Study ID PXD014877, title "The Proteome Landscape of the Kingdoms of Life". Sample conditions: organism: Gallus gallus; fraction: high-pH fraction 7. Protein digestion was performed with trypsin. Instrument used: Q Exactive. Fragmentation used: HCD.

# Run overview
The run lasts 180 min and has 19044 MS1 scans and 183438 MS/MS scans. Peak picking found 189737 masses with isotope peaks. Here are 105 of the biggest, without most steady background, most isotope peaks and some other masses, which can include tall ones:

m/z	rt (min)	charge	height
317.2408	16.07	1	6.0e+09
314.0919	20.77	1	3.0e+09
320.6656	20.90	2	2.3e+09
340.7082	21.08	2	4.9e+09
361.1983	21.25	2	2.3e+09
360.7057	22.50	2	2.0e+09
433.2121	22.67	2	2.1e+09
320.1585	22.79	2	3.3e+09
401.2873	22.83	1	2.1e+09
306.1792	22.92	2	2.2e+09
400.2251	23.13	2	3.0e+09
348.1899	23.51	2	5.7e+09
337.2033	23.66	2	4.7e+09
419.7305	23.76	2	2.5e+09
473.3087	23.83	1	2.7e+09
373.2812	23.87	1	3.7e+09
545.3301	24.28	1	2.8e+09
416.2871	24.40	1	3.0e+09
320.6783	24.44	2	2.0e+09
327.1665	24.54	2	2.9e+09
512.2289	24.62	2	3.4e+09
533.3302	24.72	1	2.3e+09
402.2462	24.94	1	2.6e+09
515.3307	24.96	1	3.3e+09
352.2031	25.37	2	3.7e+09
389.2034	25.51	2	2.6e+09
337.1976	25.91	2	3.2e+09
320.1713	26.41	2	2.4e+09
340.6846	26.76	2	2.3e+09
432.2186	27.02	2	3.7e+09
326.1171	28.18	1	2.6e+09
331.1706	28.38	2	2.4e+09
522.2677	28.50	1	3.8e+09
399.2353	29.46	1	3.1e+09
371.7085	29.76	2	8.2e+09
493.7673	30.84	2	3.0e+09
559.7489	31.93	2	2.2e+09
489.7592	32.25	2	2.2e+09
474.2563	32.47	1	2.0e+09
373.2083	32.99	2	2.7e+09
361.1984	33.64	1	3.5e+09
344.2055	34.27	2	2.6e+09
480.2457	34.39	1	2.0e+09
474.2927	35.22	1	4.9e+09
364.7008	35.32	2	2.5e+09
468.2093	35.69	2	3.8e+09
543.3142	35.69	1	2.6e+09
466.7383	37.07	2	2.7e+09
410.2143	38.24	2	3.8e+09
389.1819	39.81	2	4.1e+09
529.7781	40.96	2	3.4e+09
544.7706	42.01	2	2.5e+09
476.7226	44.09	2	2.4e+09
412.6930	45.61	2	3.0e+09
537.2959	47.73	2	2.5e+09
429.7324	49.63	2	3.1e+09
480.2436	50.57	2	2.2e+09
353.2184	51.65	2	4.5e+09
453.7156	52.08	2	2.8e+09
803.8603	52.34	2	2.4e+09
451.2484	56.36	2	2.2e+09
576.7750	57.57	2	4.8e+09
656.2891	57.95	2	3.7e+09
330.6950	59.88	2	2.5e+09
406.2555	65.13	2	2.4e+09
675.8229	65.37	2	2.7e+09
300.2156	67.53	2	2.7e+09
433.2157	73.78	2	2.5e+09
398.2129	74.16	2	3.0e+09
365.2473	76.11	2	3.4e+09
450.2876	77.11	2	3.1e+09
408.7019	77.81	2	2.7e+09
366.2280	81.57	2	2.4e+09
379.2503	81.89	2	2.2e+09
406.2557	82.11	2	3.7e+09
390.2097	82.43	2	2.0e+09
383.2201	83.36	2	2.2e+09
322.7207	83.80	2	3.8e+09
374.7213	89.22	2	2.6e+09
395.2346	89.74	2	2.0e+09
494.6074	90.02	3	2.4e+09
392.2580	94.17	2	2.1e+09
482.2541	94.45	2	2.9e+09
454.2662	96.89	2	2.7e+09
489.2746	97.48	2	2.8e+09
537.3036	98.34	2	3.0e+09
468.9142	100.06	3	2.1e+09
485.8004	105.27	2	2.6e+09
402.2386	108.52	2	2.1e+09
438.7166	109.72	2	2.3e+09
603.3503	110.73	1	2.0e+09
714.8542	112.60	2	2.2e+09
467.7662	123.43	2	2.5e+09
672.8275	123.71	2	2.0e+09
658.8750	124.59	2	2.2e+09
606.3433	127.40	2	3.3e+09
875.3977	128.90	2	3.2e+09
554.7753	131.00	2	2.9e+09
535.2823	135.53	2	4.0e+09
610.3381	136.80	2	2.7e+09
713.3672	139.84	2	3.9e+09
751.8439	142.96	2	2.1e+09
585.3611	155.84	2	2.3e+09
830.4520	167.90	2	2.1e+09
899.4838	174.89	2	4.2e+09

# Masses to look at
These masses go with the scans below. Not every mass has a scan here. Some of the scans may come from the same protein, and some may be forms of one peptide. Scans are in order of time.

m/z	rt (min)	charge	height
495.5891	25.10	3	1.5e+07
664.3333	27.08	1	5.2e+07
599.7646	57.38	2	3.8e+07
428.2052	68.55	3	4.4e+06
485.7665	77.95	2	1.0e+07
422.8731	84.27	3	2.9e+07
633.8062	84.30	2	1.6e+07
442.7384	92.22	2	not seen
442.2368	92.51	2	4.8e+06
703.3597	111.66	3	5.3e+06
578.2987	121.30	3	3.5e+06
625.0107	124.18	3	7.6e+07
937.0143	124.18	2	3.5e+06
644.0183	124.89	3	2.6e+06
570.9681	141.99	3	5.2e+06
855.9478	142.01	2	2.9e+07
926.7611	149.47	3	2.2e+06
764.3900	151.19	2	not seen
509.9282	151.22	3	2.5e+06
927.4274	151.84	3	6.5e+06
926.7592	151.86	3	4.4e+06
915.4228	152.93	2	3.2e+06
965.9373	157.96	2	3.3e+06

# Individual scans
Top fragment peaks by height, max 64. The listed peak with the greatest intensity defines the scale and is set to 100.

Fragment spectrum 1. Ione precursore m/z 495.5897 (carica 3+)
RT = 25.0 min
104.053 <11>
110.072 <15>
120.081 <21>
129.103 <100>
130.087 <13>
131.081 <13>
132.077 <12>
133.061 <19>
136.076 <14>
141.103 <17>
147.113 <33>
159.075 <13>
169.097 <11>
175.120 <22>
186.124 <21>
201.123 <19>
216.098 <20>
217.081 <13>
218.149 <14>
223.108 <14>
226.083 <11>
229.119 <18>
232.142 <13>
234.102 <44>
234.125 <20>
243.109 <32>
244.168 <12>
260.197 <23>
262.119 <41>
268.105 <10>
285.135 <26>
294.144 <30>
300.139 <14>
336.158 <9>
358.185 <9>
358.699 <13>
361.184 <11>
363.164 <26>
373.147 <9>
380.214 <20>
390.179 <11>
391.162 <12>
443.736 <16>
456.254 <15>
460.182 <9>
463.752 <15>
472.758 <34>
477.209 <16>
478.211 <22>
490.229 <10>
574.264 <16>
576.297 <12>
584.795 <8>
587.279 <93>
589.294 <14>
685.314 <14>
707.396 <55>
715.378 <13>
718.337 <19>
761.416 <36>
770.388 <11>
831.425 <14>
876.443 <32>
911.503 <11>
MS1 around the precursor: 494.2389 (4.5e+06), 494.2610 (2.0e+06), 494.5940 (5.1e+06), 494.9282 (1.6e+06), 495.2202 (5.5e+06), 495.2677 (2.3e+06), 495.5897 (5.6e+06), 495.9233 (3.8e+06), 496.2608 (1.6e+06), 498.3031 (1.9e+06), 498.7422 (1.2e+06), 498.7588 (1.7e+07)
Peptide call: MK[Carbamidomethyl]QEPVKPEEGR
Confidence: favoured, 65%
Next best: none of these (outside chance, 35%)
Source protein: Rho-related GTP-binding protein RhoC (RHOC, Q9PSX7) (or a close relative), if the peptide is right
Ion assignments:
* 587.28 = y(5)
* 294.14 = y(5)²⁺
* 285.14 = y(5)-H2O²⁺
* 175.12 = y(1)
* 574.26 = b(4)
* 456.25 = y(8)²⁺
* 300.14 = b(2)-NH3
* 715.38 = y(6)
* 232.14 = y(2)
* 576.30 = y(10)-NH3²⁺
* 911.50 = y(8)
* 361.18 = y(3)
* 770.39 = b(6)
* 104.05 = immonium M
* 490.23 = y(4)
* 358.19 = y(6)²⁺
* 336.16 = b(5)²⁺
* 584.80 = y(10)²⁺

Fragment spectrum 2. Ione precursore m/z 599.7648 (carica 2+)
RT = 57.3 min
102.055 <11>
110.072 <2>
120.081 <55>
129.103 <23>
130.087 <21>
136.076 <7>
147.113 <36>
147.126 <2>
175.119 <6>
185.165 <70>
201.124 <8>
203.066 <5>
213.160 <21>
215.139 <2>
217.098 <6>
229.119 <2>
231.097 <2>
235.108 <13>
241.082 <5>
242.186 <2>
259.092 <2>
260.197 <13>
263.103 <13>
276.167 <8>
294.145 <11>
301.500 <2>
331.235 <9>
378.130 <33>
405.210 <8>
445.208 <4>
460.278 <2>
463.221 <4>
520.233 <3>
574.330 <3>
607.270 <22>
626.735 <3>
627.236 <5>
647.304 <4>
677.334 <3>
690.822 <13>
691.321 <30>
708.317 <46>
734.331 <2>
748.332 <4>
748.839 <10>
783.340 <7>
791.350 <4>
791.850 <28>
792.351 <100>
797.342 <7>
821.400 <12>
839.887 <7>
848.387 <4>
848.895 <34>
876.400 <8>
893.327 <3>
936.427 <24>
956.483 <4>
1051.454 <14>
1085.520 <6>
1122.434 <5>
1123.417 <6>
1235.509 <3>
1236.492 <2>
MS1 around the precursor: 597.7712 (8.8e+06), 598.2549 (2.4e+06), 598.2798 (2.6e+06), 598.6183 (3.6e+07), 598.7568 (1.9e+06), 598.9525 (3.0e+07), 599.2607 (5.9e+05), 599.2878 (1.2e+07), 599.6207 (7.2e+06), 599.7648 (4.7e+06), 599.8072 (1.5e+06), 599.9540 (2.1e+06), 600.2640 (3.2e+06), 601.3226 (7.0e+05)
Peptide call: FDDLTSDETR
Confidence: secure, 99%
Source protein: ATP-dependent RNA helicase DHX33 (DHX33, A0A8V1AL41)
Ion assignments:
* 120.08 = immonium F
* 708.32 = y(6)
* 378.13 = b(3)
* 936.43 = y(8)
* 607.27 = y(5)
* 1051.45 = y(9)
* 235.11 = a(2)
* 263.10 = b(2)
* 821.40 = y(7)
* 102.06 = immonium E
* 276.17 = y(2)
* 405.21 = y(3)
* 175.12 = y(1)
* 520.23 = y(4)

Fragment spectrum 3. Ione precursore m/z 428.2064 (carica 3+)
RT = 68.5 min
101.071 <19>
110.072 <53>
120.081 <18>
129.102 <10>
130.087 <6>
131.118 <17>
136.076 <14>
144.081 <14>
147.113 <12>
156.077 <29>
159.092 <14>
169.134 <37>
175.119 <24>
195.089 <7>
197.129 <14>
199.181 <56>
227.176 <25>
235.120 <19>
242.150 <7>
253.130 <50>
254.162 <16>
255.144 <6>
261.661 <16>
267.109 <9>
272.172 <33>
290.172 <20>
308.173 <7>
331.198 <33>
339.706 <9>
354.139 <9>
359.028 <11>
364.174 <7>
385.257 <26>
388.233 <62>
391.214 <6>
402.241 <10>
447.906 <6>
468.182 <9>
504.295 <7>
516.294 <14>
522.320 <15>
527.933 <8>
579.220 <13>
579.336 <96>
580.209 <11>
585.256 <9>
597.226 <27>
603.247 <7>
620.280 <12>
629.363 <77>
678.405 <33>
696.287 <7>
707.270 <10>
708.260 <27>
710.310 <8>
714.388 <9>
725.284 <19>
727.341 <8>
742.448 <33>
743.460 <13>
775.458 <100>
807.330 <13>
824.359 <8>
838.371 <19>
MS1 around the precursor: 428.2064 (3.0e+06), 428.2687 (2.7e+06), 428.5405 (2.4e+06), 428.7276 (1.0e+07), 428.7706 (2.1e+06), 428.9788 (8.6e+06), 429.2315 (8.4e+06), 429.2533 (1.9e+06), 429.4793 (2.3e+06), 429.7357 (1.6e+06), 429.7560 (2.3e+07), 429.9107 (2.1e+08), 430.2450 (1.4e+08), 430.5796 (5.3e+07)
Peptide call: RPM[Oxidation]DSQWIPH
Confidence: uncertain, 40%
Next best: none of these (uncertain, 60%)
Source protein: Signal transducer and activator of transcription (STAT5B, B9VVJ4), if the peptide is right
Ion assignments:
* 110.07 = immonium H
* 253.13 = y(2)
* 156.08 = y(1)
* 235.12 = y(2)-H2O
* 101.07 = immonium Q
* 254.16 = b(2)
* 159.09 = immonium W
* 585.26 = b(5)-H2O
* 603.25 = b(5)

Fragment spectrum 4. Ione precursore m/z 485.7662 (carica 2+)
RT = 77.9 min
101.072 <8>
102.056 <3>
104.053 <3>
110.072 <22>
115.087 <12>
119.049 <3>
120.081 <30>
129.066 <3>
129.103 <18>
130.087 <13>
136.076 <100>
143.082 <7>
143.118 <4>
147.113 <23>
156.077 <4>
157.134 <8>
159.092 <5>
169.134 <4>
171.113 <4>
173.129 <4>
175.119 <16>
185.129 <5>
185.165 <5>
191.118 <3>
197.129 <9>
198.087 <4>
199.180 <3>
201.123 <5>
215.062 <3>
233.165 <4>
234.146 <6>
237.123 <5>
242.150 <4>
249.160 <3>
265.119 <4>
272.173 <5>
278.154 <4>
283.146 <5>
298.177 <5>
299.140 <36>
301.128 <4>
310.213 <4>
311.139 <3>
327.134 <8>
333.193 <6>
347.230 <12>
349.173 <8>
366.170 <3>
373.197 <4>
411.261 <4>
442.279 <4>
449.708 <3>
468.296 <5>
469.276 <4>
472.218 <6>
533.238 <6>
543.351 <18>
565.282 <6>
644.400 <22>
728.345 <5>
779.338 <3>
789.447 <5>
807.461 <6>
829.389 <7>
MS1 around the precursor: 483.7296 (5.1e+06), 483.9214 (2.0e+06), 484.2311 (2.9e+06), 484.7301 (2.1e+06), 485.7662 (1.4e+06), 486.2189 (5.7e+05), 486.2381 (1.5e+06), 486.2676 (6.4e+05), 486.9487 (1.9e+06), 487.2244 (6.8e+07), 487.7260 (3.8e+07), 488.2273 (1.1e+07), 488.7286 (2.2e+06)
Peptide call: YYTPVLSK
Confidence: secure, 99%
Source protein: Signal transducer and activator of transcription (STAT5B, B9VVJ4)
Ion assignments:
* 136.08 = immonium Y
* 299.14 = a(2)
* 147.11 = y(1)
* 644.40 = y(6)
* 543.35 = y(5)
* 129.10 = y(1)-H2O
* 130.09 = y(1)-NH3
* 347.23 = y(3)
* 197.13 = internal PV
* 327.13 = b(2)
* 807.46 = y(7)
* 234.15 = y(2)
* 789.45 = y(7)-H2O
* 237.12 = internal YT-CO
* 201.12 = internal LS
* 298.18 = internal TPV
* 411.26 = internal TPVL
* 169.13 = internal PV-CO
* 173.13 = internal LS-CO
* 265.12 = internal YT
* 310.21 = internal PVL

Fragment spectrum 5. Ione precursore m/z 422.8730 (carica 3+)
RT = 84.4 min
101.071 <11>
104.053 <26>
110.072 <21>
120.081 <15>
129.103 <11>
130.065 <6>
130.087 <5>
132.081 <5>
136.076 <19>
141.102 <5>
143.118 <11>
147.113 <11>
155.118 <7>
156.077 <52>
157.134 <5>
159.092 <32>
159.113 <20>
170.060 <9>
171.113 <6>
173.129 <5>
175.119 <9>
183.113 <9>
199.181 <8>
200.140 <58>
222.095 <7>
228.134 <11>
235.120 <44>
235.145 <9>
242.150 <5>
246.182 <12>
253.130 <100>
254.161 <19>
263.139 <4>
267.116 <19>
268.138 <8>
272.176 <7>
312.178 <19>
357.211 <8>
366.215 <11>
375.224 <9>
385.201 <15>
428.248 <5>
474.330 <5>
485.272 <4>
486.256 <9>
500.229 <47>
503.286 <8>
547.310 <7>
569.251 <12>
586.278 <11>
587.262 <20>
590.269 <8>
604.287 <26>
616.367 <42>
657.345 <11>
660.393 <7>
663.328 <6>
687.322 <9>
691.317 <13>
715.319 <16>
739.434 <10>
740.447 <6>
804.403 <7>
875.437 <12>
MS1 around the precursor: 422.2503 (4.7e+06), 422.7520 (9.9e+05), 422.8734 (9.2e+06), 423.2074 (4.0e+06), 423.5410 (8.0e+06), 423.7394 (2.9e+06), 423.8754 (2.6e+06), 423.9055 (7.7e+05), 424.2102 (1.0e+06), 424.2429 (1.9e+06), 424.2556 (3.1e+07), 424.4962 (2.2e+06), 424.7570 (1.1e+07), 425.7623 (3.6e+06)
Peptide call: RPMDSQWIPH
Confidence: secure, 99%
Source protein: Signal transducer and activator of transcription (STAT5B, B9VVJ4)
Ion assignments:
* 253.13 = y(2)
* 156.08 = y(1)
* 500.23 = b(4)
* 235.12 = y(2)-H2O
* 159.09 = immonium W
* 104.05 = immonium M
* 110.07 = immonium H
* 587.26 = b(5)
* 254.16 = b(2)
* 715.32 = b(6)
* 385.20 = b(3)
* 569.25 = b(5)-H2O
* 101.07 = immonium Q
* 366.22 = y(3)
* 687.32 = a(6)
* 357.21 = a(3)
* 663.33 = y(5)-NH3

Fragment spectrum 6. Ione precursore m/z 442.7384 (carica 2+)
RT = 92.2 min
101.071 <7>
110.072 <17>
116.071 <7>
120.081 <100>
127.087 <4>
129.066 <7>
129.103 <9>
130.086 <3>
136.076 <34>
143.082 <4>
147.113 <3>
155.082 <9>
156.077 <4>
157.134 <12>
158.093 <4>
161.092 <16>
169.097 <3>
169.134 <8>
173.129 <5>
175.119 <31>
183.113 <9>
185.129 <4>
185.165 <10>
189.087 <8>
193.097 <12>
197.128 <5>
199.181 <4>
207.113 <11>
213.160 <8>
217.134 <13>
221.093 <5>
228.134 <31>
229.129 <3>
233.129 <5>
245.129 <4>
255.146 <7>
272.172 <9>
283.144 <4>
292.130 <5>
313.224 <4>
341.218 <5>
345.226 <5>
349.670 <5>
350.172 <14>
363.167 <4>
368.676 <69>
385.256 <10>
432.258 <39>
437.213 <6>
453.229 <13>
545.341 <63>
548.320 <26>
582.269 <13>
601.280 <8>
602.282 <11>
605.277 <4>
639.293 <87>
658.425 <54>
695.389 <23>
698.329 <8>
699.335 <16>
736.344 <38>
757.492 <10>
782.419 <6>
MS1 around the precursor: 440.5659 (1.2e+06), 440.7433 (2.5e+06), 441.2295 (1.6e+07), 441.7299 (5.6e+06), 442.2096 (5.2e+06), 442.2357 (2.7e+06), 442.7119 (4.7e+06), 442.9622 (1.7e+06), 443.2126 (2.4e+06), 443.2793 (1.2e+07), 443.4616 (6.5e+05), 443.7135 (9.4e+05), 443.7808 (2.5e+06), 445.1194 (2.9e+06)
Peptide call: TSFYLPR as its M+1 isotope
Confidence: uncertain, 50%
Next best: TSFYIPR as its M+1 isotope (uncertain, 50%)
These differ only by I and L, which have the same mass.
Source protein: Ras association domain family member 1 (RASSF1, A0A8V1AF66)
Ion assignments, assuming the first:
* 120.08 = immonium F
* 136.08 = immonium Y
* 175.12 = y(1)
* 548.32 = y(4)
* 695.39 = y(5)
* 161.09 = a(2)
* 385.26 = y(3)
* 272.17 = y(2)
* 189.09 = b(2)
* 255.15 = y(2)-NH3
* 782.42 = y(6)
* 158.09 = y(1)-NH3

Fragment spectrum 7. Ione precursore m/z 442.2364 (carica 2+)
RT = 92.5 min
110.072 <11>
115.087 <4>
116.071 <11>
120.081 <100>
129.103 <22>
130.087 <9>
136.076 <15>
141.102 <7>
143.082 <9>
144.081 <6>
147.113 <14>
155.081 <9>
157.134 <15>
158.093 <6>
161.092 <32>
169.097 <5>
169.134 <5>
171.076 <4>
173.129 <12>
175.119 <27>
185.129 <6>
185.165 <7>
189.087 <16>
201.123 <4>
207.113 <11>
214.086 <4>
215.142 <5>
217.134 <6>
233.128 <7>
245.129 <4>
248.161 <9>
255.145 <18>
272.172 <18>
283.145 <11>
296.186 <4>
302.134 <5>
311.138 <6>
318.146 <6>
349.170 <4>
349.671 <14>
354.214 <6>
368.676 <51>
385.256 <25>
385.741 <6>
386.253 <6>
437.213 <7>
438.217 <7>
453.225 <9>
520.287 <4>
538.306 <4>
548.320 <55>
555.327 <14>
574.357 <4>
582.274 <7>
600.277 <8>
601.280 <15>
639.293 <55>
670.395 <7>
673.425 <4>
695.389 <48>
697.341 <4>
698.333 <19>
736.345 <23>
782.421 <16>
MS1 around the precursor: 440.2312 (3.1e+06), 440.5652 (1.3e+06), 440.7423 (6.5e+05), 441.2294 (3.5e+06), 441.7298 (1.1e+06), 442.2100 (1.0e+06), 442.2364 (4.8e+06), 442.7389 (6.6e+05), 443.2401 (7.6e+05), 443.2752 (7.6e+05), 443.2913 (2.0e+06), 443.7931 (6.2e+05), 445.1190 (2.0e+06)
Peptide call: TSFYLPR
Confidence: uncertain, 50%
Next best: TSFYIPR (uncertain, 50%)
These differ only by I and L, which have the same mass.
Source protein: Ras association domain family member 1 (RASSF1, A0A8V1AF66)
Ion assignments, assuming the first:
* 120.08 = immonium F
* 548.32 = y(4)
* 695.39 = y(5)
* 161.09 = a(2)
* 175.12 = y(1)
* 385.26 = y(3)
* 272.17 = y(2)
* 255.15 = y(2)-NH3
* 189.09 = b(2)
* 782.42 = y(6)
* 136.08 = immonium Y
* 283.15 = internal FY-CO
* 318.15 = b(3)-H2O
* 311.14 = internal FY
* 158.09 = y(1)-NH3
* 171.08 = b(2)-H2O

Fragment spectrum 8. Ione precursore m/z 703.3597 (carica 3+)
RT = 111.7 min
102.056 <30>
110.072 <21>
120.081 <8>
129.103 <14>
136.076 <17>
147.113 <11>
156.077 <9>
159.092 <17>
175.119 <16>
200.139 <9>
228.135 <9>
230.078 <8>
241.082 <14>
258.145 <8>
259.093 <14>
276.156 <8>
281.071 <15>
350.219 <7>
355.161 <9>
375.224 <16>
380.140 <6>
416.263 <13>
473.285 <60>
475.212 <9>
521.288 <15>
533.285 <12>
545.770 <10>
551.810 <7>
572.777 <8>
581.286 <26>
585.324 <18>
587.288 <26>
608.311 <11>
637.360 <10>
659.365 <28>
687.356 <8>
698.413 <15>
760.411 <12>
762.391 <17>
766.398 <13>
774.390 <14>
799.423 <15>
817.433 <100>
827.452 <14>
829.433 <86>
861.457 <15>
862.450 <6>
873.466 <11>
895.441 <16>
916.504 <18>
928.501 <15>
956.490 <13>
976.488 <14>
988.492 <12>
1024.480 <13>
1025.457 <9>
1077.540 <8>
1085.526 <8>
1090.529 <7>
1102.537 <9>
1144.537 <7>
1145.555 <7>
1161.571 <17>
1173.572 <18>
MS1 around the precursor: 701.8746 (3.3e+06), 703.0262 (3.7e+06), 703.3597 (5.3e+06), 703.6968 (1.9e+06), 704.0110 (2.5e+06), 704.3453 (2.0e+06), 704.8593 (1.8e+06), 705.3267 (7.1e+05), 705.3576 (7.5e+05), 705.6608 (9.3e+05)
Peptide call: KVEEVLEEKEEEYVVEK
Confidence: secure, 99%
Source protein: Chromo domain-containing protein (A0A3Q1LTV2, Bos taurus)
Ion assignments:
* 102.06 = immonium E
* 585.32 = b(5)
* 136.08 = immonium Y
* 895.44 = y(7)
* 375.22 = y(3)
* 928.50 = a(8)
* 698.41 = b(6)
* 827.45 = b(7)
* 129.10 = y(1)-H2O
* 766.40 = y(6)
* 1024.48 = y(8)
* 956.49 = b(8)
* 147.11 = y(1)
* 637.36 = y(5)
* 276.16 = y(2)
* 258.15 = y(2)-H2O
Probable co-eluting peptide: VIHGNPSGVDNAVSTWGGALR, charge 3, m/z 703.03; its peaks: y(1) 175.12, b(3) 350.22, y(4) 416.26, y(5) 473.29, y(6) 659.37, y(7) 760.41, b(8) 762.39, b(9) 861.46, b(10) 976.49, b(11) 1090.53, b(12) 1161.57

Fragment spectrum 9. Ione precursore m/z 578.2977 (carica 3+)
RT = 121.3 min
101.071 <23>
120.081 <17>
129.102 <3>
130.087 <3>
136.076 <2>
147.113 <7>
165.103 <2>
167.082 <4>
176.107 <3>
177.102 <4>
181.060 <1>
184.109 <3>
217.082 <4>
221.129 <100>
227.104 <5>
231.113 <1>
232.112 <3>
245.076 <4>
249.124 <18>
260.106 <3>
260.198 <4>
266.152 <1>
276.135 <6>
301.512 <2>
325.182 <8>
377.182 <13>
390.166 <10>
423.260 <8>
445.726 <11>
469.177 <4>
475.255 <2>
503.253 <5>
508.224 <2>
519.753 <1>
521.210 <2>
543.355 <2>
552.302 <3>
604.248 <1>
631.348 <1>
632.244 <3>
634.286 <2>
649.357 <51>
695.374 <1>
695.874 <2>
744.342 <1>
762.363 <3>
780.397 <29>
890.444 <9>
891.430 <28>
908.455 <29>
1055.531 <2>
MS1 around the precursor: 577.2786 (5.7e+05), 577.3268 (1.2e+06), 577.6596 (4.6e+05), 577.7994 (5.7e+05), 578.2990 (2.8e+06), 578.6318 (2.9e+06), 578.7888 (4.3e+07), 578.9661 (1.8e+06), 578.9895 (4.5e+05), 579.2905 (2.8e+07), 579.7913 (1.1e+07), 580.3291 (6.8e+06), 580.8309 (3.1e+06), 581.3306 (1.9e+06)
Peptide call: DEVFSK[Carbamidomethyl]YYTPVLSK
Confidence: outside chance, 35%
Next best: none of these (favoured, 65%)
Source protein: Signal transducer and activator of transcription (STAT5B, B9VVJ4), if the peptide is right
Ion assignments:
* 120.08 = immonium F
* 147.11 = y(1)
* 245.08 = b(2)
* 217.08 = a(2)
* 129.10 = y(1)-H2O
* 130.09 = y(1)-NH3
* 136.08 = immonium Y
* 543.36 = y(5)
* 695.87 = y(11)²⁺ iso1
* 695.37 = y(11)²⁺

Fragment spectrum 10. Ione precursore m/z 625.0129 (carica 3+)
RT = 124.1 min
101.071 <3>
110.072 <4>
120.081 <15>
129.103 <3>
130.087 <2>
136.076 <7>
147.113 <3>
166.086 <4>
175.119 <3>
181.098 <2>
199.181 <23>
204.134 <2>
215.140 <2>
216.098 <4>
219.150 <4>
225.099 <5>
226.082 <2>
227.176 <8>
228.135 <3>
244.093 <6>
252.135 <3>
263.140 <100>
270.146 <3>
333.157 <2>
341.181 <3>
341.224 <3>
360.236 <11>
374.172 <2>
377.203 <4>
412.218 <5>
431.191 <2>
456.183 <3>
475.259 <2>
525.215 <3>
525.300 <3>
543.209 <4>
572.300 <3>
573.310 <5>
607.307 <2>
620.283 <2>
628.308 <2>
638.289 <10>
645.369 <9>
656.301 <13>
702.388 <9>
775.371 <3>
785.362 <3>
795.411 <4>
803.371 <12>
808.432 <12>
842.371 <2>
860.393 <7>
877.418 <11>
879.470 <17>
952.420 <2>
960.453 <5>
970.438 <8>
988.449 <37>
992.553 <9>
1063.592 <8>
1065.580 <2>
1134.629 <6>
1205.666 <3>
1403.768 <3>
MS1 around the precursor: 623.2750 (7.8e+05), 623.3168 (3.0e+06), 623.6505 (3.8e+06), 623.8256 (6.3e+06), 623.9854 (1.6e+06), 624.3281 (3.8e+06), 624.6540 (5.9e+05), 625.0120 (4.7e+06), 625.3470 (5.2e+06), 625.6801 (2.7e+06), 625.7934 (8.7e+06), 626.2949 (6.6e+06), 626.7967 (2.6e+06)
Peptide call: IINEPTAAAIAYGLDKGR
Confidence: secure, 99%
Source protein: Heat shock cognate 71 kDa protein (hspa1b, A0A8M1NE33, Danio rerio)
Ion assignments:
* 199.18 = a(2)
* 879.47 = y(8)
* 808.43 = y(7)
* 360.24 = y(3)
* 645.37 = y(6)
* 702.39 = y(14)²⁺
* 992.55 = y(9)
* 1063.59 = y(10)
* 227.18 = b(2)
* 136.08 = immonium Y
* 1134.63 = y(11)
* 412.22 = internal PTAAA
* 341.18 = internal PTAA
* 175.12 = y(1)
* 1403.77 = y(14)
* 252.14 = internal PTA-H2O
* 1205.67 = y(12)
* 270.15 = internal PTA
* 475.26 = y(4)

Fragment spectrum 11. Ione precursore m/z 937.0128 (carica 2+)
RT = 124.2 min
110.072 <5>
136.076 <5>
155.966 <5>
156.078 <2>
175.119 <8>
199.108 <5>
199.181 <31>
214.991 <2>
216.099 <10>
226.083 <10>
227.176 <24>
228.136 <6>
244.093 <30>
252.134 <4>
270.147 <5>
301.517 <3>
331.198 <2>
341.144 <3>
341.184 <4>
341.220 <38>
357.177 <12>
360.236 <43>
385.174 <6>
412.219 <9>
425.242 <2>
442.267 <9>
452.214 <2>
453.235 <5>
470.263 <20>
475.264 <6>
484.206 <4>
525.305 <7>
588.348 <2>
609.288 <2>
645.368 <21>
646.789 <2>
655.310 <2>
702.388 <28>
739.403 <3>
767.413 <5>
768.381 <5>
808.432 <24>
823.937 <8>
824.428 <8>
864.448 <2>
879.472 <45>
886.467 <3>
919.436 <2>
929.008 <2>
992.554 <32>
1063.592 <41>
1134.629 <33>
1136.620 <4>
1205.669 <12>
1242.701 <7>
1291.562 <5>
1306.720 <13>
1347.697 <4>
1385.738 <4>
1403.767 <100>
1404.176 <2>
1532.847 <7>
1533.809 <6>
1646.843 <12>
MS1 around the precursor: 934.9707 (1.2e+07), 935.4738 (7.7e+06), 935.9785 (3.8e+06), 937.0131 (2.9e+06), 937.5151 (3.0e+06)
The same neutral mass as scan 10, in a different charge state and at about the same time. Recurring here: that scan's y(7), y(8), y(9), y(10), y(11), y(12), y(14) and y(14)²⁺.
Peptide call: IINEPTAAAIAYGLDKGR
Confidence: secure, 99%
Source protein: Heat shock cognate 71 kDa protein (hspa1b, A0A8M1NE33, Danio rerio)
Ion assignments:
* 1403.77 = y(14)
* 879.47 = y(8)
* 360.24 = y(3)
* 1063.59 = y(10)
* 341.22 = b(3)
* 1134.63 = y(11)
* 992.55 = y(9)
* 199.18 = a(2)
* 244.09 = internal NE
* 702.39 = y(14)²⁺
* 227.18 = b(2)
* 808.43 = y(7)
* 645.37 = y(6)
* 470.26 = b(4)
* 1306.72 = y(13)
* 1205.67 = y(12)
* 357.18 = internal INE
* 1646.84 = y(16)
* 216.10 = internal NE-CO
* 226.08 = internal NE-H2O
* 442.27 = a(4)
* 412.22 = internal PTAAA
* 823.94 = y(16)²⁺
* 175.12 = y(1)
* 525.31 = internal PTAAAI
* 475.26 = y(4)
* 228.14 = internal IN
* 199.11 = internal PT
* 136.08 = immonium Y
* 270.15 = internal PTA
* 453.24 = b(4)-NH3
* 341.18 = internal PTAA
* 252.13 = internal PTA-H2O
* 739.40 = b(7)
* 341.14 = internal NEP
* 864.45 = b(9)-NH3
* 588.35 = y(5)

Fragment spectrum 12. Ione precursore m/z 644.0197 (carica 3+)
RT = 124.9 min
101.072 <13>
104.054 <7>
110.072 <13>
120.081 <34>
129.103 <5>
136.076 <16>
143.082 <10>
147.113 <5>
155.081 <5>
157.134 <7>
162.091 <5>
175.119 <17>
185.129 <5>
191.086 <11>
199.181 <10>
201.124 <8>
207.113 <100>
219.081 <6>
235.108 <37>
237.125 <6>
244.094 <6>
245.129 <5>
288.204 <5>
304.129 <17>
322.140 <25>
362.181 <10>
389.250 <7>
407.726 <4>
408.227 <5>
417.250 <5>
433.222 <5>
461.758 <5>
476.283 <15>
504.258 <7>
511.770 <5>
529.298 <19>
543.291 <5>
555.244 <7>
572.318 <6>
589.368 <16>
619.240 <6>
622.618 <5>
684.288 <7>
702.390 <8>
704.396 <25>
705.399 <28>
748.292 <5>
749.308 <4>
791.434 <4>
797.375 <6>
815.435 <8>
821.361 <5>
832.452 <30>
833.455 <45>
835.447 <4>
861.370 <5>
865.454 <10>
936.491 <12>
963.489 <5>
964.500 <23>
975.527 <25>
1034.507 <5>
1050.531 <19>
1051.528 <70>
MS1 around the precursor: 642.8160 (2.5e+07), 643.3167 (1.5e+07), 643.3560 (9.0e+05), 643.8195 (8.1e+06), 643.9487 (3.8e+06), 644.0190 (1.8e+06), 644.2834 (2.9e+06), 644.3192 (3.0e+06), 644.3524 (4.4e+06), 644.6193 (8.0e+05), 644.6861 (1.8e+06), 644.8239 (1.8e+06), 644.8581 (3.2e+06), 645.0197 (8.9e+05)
Peptide call: IINEPTAAAIAYGLDK[Carbamidomethyl]GR
Confidence: uncertain, 40%
Next best: MLPSILNQLGADSLTSLR as its M+1 isotope (outside chance, 25%); none of these (outside chance, 35%)
The evidence is split between these peptides.
Source protein: Heat shock cognate 71 kDa protein (hspa1b, A0A8M1NE33, Danio rerio), if the peptide is right
Ion assignments, assuming the first:
* 175.12 = y(1)
* 136.08 = immonium Y
* 936.49 = y(8)
* 865.45 = y(7)
* 199.18 = a(2)
* 702.39 = y(6)

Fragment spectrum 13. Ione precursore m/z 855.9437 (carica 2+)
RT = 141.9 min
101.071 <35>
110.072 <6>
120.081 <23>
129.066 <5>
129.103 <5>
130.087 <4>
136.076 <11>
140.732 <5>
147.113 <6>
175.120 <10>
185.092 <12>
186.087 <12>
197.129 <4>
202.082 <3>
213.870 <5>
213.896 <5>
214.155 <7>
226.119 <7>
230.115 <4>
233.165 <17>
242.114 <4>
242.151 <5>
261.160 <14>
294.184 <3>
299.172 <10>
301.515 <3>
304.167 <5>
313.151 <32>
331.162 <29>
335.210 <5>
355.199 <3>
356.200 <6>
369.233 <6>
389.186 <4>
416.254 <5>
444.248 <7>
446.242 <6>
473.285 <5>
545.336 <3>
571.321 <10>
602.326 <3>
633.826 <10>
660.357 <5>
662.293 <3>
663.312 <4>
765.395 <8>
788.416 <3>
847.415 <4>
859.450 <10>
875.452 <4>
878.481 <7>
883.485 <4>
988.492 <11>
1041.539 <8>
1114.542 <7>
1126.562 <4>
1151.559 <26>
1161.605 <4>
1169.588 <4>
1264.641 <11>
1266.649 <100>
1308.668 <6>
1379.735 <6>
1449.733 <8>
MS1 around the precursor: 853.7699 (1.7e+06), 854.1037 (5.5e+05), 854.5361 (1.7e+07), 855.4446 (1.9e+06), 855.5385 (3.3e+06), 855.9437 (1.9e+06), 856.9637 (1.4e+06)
Peptide call: TTQIPQYLYEAGIGR as its M+1 isotope
Confidence: secure, 99%
Source protein: ATP-dependent RNA helicase DHX33 (DHX33, A0A8V1AL41)
Ion assignments:
* 1266.65 = y(11)
* 101.07 = immonium Q
* 313.15 = b(3)-H2O
* 331.16 = b(3)
* 185.09 = b(2)-H2O
* 136.08 = immonium Y
* 299.17 = internal AGIG
* 633.83 = y(11)²⁺
* 175.12 = y(1)
* 1041.54 = y(9)
* 765.40 = y(7)
* 226.12 = internal PQ
* 444.25 = b(4)
* 878.48 = y(8)
* 214.16 = internal QI-CO
* 1308.67 = b(11)
* 1379.74 = y(12)
* 129.07 = internal AG
* 473.29 = y(5)
* 416.25 = a(4)
* 242.15 = internal QI
* 230.12 = internal TQ
* 1169.59 = y(10)
* 602.33 = y(6)

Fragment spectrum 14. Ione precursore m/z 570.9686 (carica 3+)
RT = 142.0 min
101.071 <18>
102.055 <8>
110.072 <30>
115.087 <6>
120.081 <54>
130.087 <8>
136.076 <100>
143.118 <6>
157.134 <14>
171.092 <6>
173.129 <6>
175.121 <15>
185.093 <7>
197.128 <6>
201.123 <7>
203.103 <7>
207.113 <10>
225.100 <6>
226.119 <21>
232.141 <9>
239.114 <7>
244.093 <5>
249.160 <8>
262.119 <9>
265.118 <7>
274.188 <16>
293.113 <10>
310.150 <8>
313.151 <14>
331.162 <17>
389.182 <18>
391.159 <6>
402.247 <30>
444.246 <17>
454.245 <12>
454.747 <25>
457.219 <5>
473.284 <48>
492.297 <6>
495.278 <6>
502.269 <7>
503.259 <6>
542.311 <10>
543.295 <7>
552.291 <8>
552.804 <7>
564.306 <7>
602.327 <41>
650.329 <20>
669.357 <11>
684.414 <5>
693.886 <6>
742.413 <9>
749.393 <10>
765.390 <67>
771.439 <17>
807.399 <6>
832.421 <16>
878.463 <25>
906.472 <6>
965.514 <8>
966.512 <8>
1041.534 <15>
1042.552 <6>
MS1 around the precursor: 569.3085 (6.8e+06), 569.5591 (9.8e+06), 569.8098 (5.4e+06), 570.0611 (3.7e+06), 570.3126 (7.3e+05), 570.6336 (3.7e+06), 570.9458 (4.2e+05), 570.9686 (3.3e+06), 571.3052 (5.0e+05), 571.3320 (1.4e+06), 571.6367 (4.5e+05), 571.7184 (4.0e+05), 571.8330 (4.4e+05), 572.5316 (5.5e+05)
Peptide call: TTQIPQYLYEAGIGR as its M+1 isotope
Confidence: secure, 99%
Source protein: ATP-dependent RNA helicase DHX33 (DHX33, A0A8V1AL41)
Ion assignments:
* 136.08 = immonium Y
* 765.39 = y(7)
* 473.28 = y(5)
* 602.33 = y(6)
* 402.25 = y(4)
* 226.12 = internal PQ
* 101.07 = immonium Q
* 389.18 = internal PQY
* 444.25 = b(4)
* 331.16 = b(3)
* 832.42 = b(7)
* 175.12 = y(1)
* 1041.53 = y(9)
* 313.15 = b(3)-H2O
* 669.36 = b(6)
* 293.11 = internal YE
* 232.14 = y(2)
* 102.06 = immonium E
* 265.12 = internal YE-CO
* 203.10 = b(2)
* 502.27 = internal IPQY
* 185.09 = b(2)-H2O

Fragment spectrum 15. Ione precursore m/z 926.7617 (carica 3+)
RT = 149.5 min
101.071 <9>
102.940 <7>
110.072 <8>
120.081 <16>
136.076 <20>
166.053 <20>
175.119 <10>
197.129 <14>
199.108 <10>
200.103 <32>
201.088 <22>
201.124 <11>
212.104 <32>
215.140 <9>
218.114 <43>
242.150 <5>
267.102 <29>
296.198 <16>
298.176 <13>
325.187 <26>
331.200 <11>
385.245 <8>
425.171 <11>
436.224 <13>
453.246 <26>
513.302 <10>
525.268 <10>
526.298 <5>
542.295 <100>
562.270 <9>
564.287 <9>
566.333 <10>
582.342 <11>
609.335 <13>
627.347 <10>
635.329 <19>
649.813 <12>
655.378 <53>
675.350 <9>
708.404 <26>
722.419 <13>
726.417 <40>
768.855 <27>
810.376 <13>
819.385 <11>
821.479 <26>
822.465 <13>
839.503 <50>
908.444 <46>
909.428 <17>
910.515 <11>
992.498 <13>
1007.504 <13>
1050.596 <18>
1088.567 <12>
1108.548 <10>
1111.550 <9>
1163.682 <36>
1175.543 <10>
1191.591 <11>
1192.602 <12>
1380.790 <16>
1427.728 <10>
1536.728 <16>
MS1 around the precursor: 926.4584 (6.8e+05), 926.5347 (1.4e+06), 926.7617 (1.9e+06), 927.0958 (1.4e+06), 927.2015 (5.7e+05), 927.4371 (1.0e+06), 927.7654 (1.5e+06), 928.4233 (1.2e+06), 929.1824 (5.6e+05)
Peptide call: LFN[Deamidated]STSSHLEDYSSTTVSWAQFNR
Confidence: uncertain, 50%
Next best: LFNSTSSHLEDYSSTTVSWAQFNR as its M+1 isotope (outside chance, 25%); none of these (outside chance, 25%)
Deamidation and a 13C precursor both add about 1 Da.
Source protein: Signal transducer and activator of transcription (STAT5B, B9VVJ4), if the peptide is right
Ion assignments, assuming the first:
* 908.44 = y(7)
* 136.08 = immonium Y
* 635.33 = y(5)
* 120.08 = immonium F
* 1007.50 = y(8)
* 436.22 = y(3)
* 1192.60 = y(10)-H2O iso1
* 1191.59 = y(10)-H2O
* 1108.55 = y(9)
* 175.12 = y(1)
* 101.07 = immonium Q
* 564.29 = y(4)
* 110.07 = immonium H

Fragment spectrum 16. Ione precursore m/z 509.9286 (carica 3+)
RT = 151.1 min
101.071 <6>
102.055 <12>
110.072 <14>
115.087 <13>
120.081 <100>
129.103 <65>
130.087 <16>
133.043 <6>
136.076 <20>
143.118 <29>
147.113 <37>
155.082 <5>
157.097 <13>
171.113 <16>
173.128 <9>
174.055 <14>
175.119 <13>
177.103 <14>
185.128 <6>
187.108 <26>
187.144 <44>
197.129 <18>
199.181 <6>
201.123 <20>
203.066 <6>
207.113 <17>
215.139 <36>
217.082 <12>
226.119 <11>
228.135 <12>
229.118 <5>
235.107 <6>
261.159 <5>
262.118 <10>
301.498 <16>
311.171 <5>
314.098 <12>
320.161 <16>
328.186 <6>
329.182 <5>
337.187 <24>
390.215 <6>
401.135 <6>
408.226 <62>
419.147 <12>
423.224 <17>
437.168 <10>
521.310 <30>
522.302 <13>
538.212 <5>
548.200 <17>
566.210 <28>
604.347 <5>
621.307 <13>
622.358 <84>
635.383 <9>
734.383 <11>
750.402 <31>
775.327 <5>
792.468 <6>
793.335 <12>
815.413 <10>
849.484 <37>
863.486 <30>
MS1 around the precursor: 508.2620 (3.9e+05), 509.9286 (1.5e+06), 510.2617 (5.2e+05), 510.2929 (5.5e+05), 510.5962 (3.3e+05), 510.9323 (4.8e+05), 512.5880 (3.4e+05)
Peptide call: FSDSEIGGITIAW[Trp->Kynurenin]K
Confidence: probable, 90%
Source protein: Signal transducer and activator of transcription (STAT5B, B9VVJ4) (or a close relative)
Ion assignments:
* 120.08 = immonium F
* 622.36 = y(5)
* 129.10 = y(1)-H2O
* 408.23 = y(3)
* 187.14 = internal IT-CO
* 849.48 = y(8)
* 147.11 = y(1)
* 215.14 = internal IT
* 521.31 = y(4)
* 143.12 = internal IG-CO
* 566.21 = b(5)
* 337.19 = y(2)
* 197.13 = internal IT-H2O
* 207.11 = a(2)
* 548.20 = b(5)-H2O
* 130.09 = y(1)-NH3
* 171.11 = internal IG
* 320.16 = y(2)-NH3
* 793.34 = b(8)
* 228.14 = internal IGG
* 102.06 = immonium E
* 217.08 = internal SE
* 437.17 = b(4)
* 262.12 = internal AW[Trp->Kynurenin]
* 235.11 = b(2)
* 203.07 = internal SD
* 185.13 = internal IA
* 390.22 = y(3)-H2O
* 792.47 = y(7)
* 604.35 = y(5)-H2O
* 329.18 = internal GGIT
* 261.16 = y(4)²⁺
* 538.21 = a(5)
* 775.33 = b(8)-H2O

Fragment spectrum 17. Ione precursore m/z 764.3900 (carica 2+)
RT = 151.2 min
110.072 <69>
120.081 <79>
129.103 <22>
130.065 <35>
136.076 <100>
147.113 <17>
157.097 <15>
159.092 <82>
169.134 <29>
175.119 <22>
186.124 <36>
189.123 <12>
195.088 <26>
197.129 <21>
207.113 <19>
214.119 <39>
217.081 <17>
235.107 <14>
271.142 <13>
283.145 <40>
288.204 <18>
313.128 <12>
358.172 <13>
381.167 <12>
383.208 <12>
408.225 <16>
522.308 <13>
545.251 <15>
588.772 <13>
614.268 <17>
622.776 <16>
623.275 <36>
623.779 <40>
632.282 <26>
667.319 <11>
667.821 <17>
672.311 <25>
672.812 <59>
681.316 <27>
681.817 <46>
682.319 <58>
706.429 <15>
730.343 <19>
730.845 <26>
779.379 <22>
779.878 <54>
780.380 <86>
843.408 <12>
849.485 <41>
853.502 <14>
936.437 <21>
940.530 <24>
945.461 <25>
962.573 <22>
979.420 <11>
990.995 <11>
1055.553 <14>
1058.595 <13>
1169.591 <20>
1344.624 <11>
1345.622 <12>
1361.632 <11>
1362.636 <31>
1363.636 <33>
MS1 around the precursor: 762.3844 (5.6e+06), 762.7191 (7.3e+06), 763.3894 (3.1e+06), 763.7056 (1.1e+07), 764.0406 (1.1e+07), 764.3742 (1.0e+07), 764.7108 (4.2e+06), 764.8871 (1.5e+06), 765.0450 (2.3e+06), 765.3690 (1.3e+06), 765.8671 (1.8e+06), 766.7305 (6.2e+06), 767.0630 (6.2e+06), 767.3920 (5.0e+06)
Peptide call: FSDSEIGGITIAW[Trp->Kynurenin]K
Confidence: uncertain, 40%
Next best: none of these (uncertain, 60%)
Source protein: Signal transducer and activator of transcription (STAT5B, B9VVJ4) (or a close relative), if the peptide is right
Ion assignments:
* 159.09 = immonium W
* 120.08 = immonium F
* 849.49 = y(8)
* 129.10 = y(1)-H2O
* 962.57 = y(9)
* 207.11 = a(2)
* 147.11 = y(1)
* 408.23 = y(3)
* 235.11 = b(2)

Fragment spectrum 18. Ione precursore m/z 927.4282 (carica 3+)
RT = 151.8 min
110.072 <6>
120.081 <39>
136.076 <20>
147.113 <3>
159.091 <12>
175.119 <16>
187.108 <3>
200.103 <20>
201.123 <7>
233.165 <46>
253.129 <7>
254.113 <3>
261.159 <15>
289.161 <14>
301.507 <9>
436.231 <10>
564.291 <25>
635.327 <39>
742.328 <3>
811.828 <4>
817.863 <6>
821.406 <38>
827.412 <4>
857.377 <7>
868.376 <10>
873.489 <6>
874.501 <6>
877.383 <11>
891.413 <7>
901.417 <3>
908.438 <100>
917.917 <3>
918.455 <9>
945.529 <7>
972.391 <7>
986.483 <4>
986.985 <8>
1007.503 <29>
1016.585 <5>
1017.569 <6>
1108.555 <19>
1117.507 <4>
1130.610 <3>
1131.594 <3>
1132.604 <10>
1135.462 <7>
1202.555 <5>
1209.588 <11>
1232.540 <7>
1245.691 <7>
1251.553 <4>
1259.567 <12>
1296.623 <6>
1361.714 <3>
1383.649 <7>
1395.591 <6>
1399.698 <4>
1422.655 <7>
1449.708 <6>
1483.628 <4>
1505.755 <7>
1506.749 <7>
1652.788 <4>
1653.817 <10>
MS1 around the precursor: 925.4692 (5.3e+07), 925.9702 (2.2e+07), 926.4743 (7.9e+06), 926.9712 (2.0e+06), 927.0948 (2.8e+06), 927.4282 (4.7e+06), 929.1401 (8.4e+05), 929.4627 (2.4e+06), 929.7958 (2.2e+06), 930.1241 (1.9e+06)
Peptide call: LFN[Deamidated]STSSHLEDYSSTTVSWAQFNR as its M+2 isotope
Confidence: probable, 90%
Source protein: Signal transducer and activator of transcription (STAT5B, B9VVJ4)
Ion assignments:
* 908.44 = y(7)
* 233.17 = a(2)
* 635.33 = y(5)
* 120.08 = immonium F
* 821.41 = y(6)
* 1007.50 = y(8)
* 564.29 = y(4)
* 136.08 = immonium Y
* 200.10 = internal AQ
* 1108.56 = y(9)
* 175.12 = y(1)
* 261.16 = b(2)
* 289.16 = y(2)
* 159.09 = immonium W
* 1259.57 = y(22)²⁺
* 877.38 = b(16)-H2O²⁺
* 1209.59 = y(10)
* 436.23 = y(3)
* 891.41 = y(7)-NH3
* 857.38 = b(8)-H2O
* 201.12 = internal TV
* 1232.54 = b(11)
* 1383.65 = y(12)
* 1296.62 = y(11)
* 1395.59 = b(12)
* 110.07 = immonium H
* 1117.51 = b(10)
* 187.11 = internal VS

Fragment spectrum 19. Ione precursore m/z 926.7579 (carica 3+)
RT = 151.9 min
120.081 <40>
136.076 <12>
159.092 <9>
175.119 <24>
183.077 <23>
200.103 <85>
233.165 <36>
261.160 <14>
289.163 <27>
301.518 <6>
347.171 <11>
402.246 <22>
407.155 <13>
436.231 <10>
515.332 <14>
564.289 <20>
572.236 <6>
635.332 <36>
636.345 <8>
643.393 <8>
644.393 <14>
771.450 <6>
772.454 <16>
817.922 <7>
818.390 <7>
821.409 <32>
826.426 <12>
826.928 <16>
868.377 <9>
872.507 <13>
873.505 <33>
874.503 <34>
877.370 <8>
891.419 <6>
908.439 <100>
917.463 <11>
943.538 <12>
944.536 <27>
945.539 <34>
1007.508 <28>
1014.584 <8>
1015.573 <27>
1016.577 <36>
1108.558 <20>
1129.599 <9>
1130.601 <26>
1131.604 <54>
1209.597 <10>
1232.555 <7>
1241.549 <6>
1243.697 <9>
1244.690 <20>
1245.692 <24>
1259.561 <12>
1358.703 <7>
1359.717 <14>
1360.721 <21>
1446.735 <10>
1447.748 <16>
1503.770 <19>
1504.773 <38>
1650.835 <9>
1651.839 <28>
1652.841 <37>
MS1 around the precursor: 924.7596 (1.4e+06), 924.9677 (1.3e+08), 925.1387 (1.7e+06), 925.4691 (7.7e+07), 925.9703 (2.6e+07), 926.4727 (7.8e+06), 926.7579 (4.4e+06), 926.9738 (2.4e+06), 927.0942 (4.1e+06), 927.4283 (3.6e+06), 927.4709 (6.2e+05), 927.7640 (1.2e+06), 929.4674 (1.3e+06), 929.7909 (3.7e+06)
Peptide call: LFN[Deamidated]STSSHLEDYSSTTVSWAQFNR
Confidence: probable, 85%
Next best: none of these (outside chance, 15%)
Source protein: Signal transducer and activator of transcription (STAT5B, B9VVJ4)
Ion assignments:
* 908.44 = y(7)
* 120.08 = immonium F
* 635.33 = y(5)
* 233.17 = a(2)
* 821.41 = y(6)
* 1007.51 = y(8)
* 289.16 = y(2)
* 175.12 = y(1)
* 564.29 = y(4)
* 1108.56 = y(9)
* 261.16 = b(2)
* 136.08 = immonium Y
* 1259.56 = y(22)²⁺
* 347.17 = internal AQF
* 436.23 = y(3)
* 1209.60 = y(10)
* 159.09 = immonium W
* 1232.56 = b(11)
* 891.42 = y(7)-NH3

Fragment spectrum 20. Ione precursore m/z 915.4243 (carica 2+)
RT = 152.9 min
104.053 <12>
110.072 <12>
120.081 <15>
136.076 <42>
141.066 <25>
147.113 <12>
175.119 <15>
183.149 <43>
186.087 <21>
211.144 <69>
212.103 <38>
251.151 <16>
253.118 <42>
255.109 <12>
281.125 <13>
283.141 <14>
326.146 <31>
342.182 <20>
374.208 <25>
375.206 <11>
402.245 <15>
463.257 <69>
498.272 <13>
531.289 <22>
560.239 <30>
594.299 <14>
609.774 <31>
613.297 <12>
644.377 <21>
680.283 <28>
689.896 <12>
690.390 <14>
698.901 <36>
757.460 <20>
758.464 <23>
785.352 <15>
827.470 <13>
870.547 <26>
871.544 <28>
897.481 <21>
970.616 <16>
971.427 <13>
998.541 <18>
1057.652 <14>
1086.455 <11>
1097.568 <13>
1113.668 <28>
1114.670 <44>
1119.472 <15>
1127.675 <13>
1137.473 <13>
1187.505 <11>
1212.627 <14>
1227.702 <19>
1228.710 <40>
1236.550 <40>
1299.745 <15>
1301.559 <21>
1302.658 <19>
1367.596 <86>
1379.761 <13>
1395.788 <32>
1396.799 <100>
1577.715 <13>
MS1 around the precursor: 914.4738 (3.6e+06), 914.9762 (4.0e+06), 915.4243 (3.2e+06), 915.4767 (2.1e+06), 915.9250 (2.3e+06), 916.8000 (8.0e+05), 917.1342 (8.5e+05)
Peptide call: HLPDGC[Carbamidomethyl]PQMTVMPLYA
Confidence: favoured, 80%
Next best: none of these (outside chance, 20%)
Source protein: ATP-dependent RNA helicase DHX33 (DHX33, A0A8V1AL41), if the peptide is right
Ion assignments:
* 1367.60 = b(12)
* 463.26 = y(4)
* 136.08 = immonium Y
* 253.12 = y(2)
* 1236.55 = b(11)
* 609.77 = b(11)-H2O²⁺
* 560.24 = b(10)-H2O²⁺
* 680.28 = b(6)
* 374.21 = internal PLY
* 251.15 = b(2)
* 1119.47 = b(10)-H2O
* 594.30 = y(5)
* 1577.72 = b(14)
* 1137.47 = b(10)
* 104.05 = immonium M
* 110.07 = immonium H

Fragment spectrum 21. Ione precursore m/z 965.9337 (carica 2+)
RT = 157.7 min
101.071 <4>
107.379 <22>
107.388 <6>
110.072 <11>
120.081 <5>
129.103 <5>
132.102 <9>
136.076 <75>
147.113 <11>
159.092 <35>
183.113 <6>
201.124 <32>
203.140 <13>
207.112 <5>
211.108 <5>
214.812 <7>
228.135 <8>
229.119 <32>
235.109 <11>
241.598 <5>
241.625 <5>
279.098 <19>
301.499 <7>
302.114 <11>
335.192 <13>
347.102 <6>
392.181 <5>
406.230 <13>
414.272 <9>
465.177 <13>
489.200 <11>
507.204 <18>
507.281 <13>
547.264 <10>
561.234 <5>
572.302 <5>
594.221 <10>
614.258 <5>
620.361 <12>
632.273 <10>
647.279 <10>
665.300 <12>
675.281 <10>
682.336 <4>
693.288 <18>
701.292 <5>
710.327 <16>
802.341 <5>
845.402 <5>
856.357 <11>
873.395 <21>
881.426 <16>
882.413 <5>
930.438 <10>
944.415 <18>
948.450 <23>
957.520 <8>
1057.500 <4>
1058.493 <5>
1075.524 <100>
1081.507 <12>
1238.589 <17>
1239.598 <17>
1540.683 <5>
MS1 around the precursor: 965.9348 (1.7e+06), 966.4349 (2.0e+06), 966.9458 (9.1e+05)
Peptide call: EVYDWYPPHNTYYAL
Confidence: secure, 99%
Source protein: Small ribosomal subunit protein mS33 (MRPS33, A0A8V0YMV2)
Ion assignments:
* 1075.52 = y(9)
* 136.08 = immonium Y
* 159.09 = immonium W
* 229.12 = b(2)
* 201.12 = a(2)
* 279.10 = internal YD
* 507.20 = b(4)
* 693.29 = b(5)
* 1239.60 = y(10) iso1
* 1238.59 = y(10)
* 710.33 = internal PPHNTY
* 881.43 = y(7)
* 203.14 = y(2)
* 465.18 = internal YDW
* 489.20 = b(4)-H2O
* 235.11 = internal YA
* 110.07 = immonium H
* 856.36 = b(6)
* 302.11 = internal DW
* 675.28 = b(5)-H2O
* 547.26 = internal PPHNT
* 132.10 = y(1)
* 1058.49 = y(9)-NH3
* 207.11 = internal YA-CO
* 392.18 = b(3)
* 211.11 = b(2)-H2O
* 1057.50 = y(9)-H2O

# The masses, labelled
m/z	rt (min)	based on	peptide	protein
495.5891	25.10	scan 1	MK[Carbamidomethyl]QEPVKPEEGR (uncertain)	RHOC (or a close relative), if the peptide is right
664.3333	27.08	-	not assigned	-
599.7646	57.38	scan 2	FDDLTSDETR	DHX33
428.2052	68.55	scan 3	RPM[Oxidation]DSQWIPH (only a guess)	STAT5B, if the peptide is right
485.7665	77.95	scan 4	YYTPVLSK	STAT5B
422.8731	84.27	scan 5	RPMDSQWIPH	STAT5B
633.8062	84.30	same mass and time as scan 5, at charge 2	RPMDSQWIPH	STAT5B
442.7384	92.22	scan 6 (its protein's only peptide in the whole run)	TSFYLPR as its M+1 isotope (I or L uncertain)	RASSF1 (rests on one peptide)
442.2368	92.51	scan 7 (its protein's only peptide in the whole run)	TSFYLPR (I or L uncertain)	RASSF1 (rests on one peptide)
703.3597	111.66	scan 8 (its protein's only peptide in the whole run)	KVEEVLEEKEEEYVVEK	Chromo domain-containing protein (A0A3Q1LTV2) (rests on one peptide)
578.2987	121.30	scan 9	DEVFSK[Carbamidomethyl]YYTPVLSK (only a guess)	STAT5B, if the peptide is right
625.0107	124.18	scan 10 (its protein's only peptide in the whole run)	IINEPTAAAIAYGLDKGR	hspa1b (rests on one peptide)
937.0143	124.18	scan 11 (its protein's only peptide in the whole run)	IINEPTAAAIAYGLDKGR	hspa1b (rests on one peptide)
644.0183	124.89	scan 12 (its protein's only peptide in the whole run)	IINEPTAAAIAYGLDK[Carbamidomethyl]GR (only a guess)	hspa1b, if the peptide is right (rests on one peptide)
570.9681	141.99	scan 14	TTQIPQYLYEAGIGR as its M+1 isotope	DHX33
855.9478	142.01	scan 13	TTQIPQYLYEAGIGR as its M+1 isotope	DHX33
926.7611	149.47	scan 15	LFN[Deamidated]STSSHLEDYSSTTVSWAQFNR (uncertain)	STAT5B, if the peptide is right
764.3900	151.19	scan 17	FSDSEIGGITIAW[Trp->Kynurenin]K (only a guess)	STAT5B (or a close relative), if the peptide is right
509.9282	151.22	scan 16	FSDSEIGGITIAW[Trp->Kynurenin]K	STAT5B (or a close relative)
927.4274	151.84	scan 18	LFN[Deamidated]STSSHLEDYSSTTVSWAQFNR as its M+2 isotope	STAT5B
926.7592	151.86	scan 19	LFN[Deamidated]STSSHLEDYSSTTVSWAQFNR	STAT5B
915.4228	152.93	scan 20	HLPDGC[Carbamidomethyl]PQMTVMPLYA (uncertain)	DHX33, if the peptide is right
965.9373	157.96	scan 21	EVYDWYPPHNTYYAL	MRPS33

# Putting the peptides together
- Scans 2, 13 and 14: 2 peptides of ATP-dependent RNA helicase DHX33 (DHX33, A0A8V1AL41). These scans cover residues 54-68 and 107-116 of its 657 residues. Scan 20 may belong here too.
- Scans 4, 5, 16, 18 and 19: 4 peptides of Signal transducer and activator of transcription (STAT5B, B9VVJ4). These scans cover residues 537-560, 619-632, 682-689 and 770-779 of its 782 residues. 1 of the peptides could also come from a close relative. Scans 3, 9, 15 and 17 may belong here too.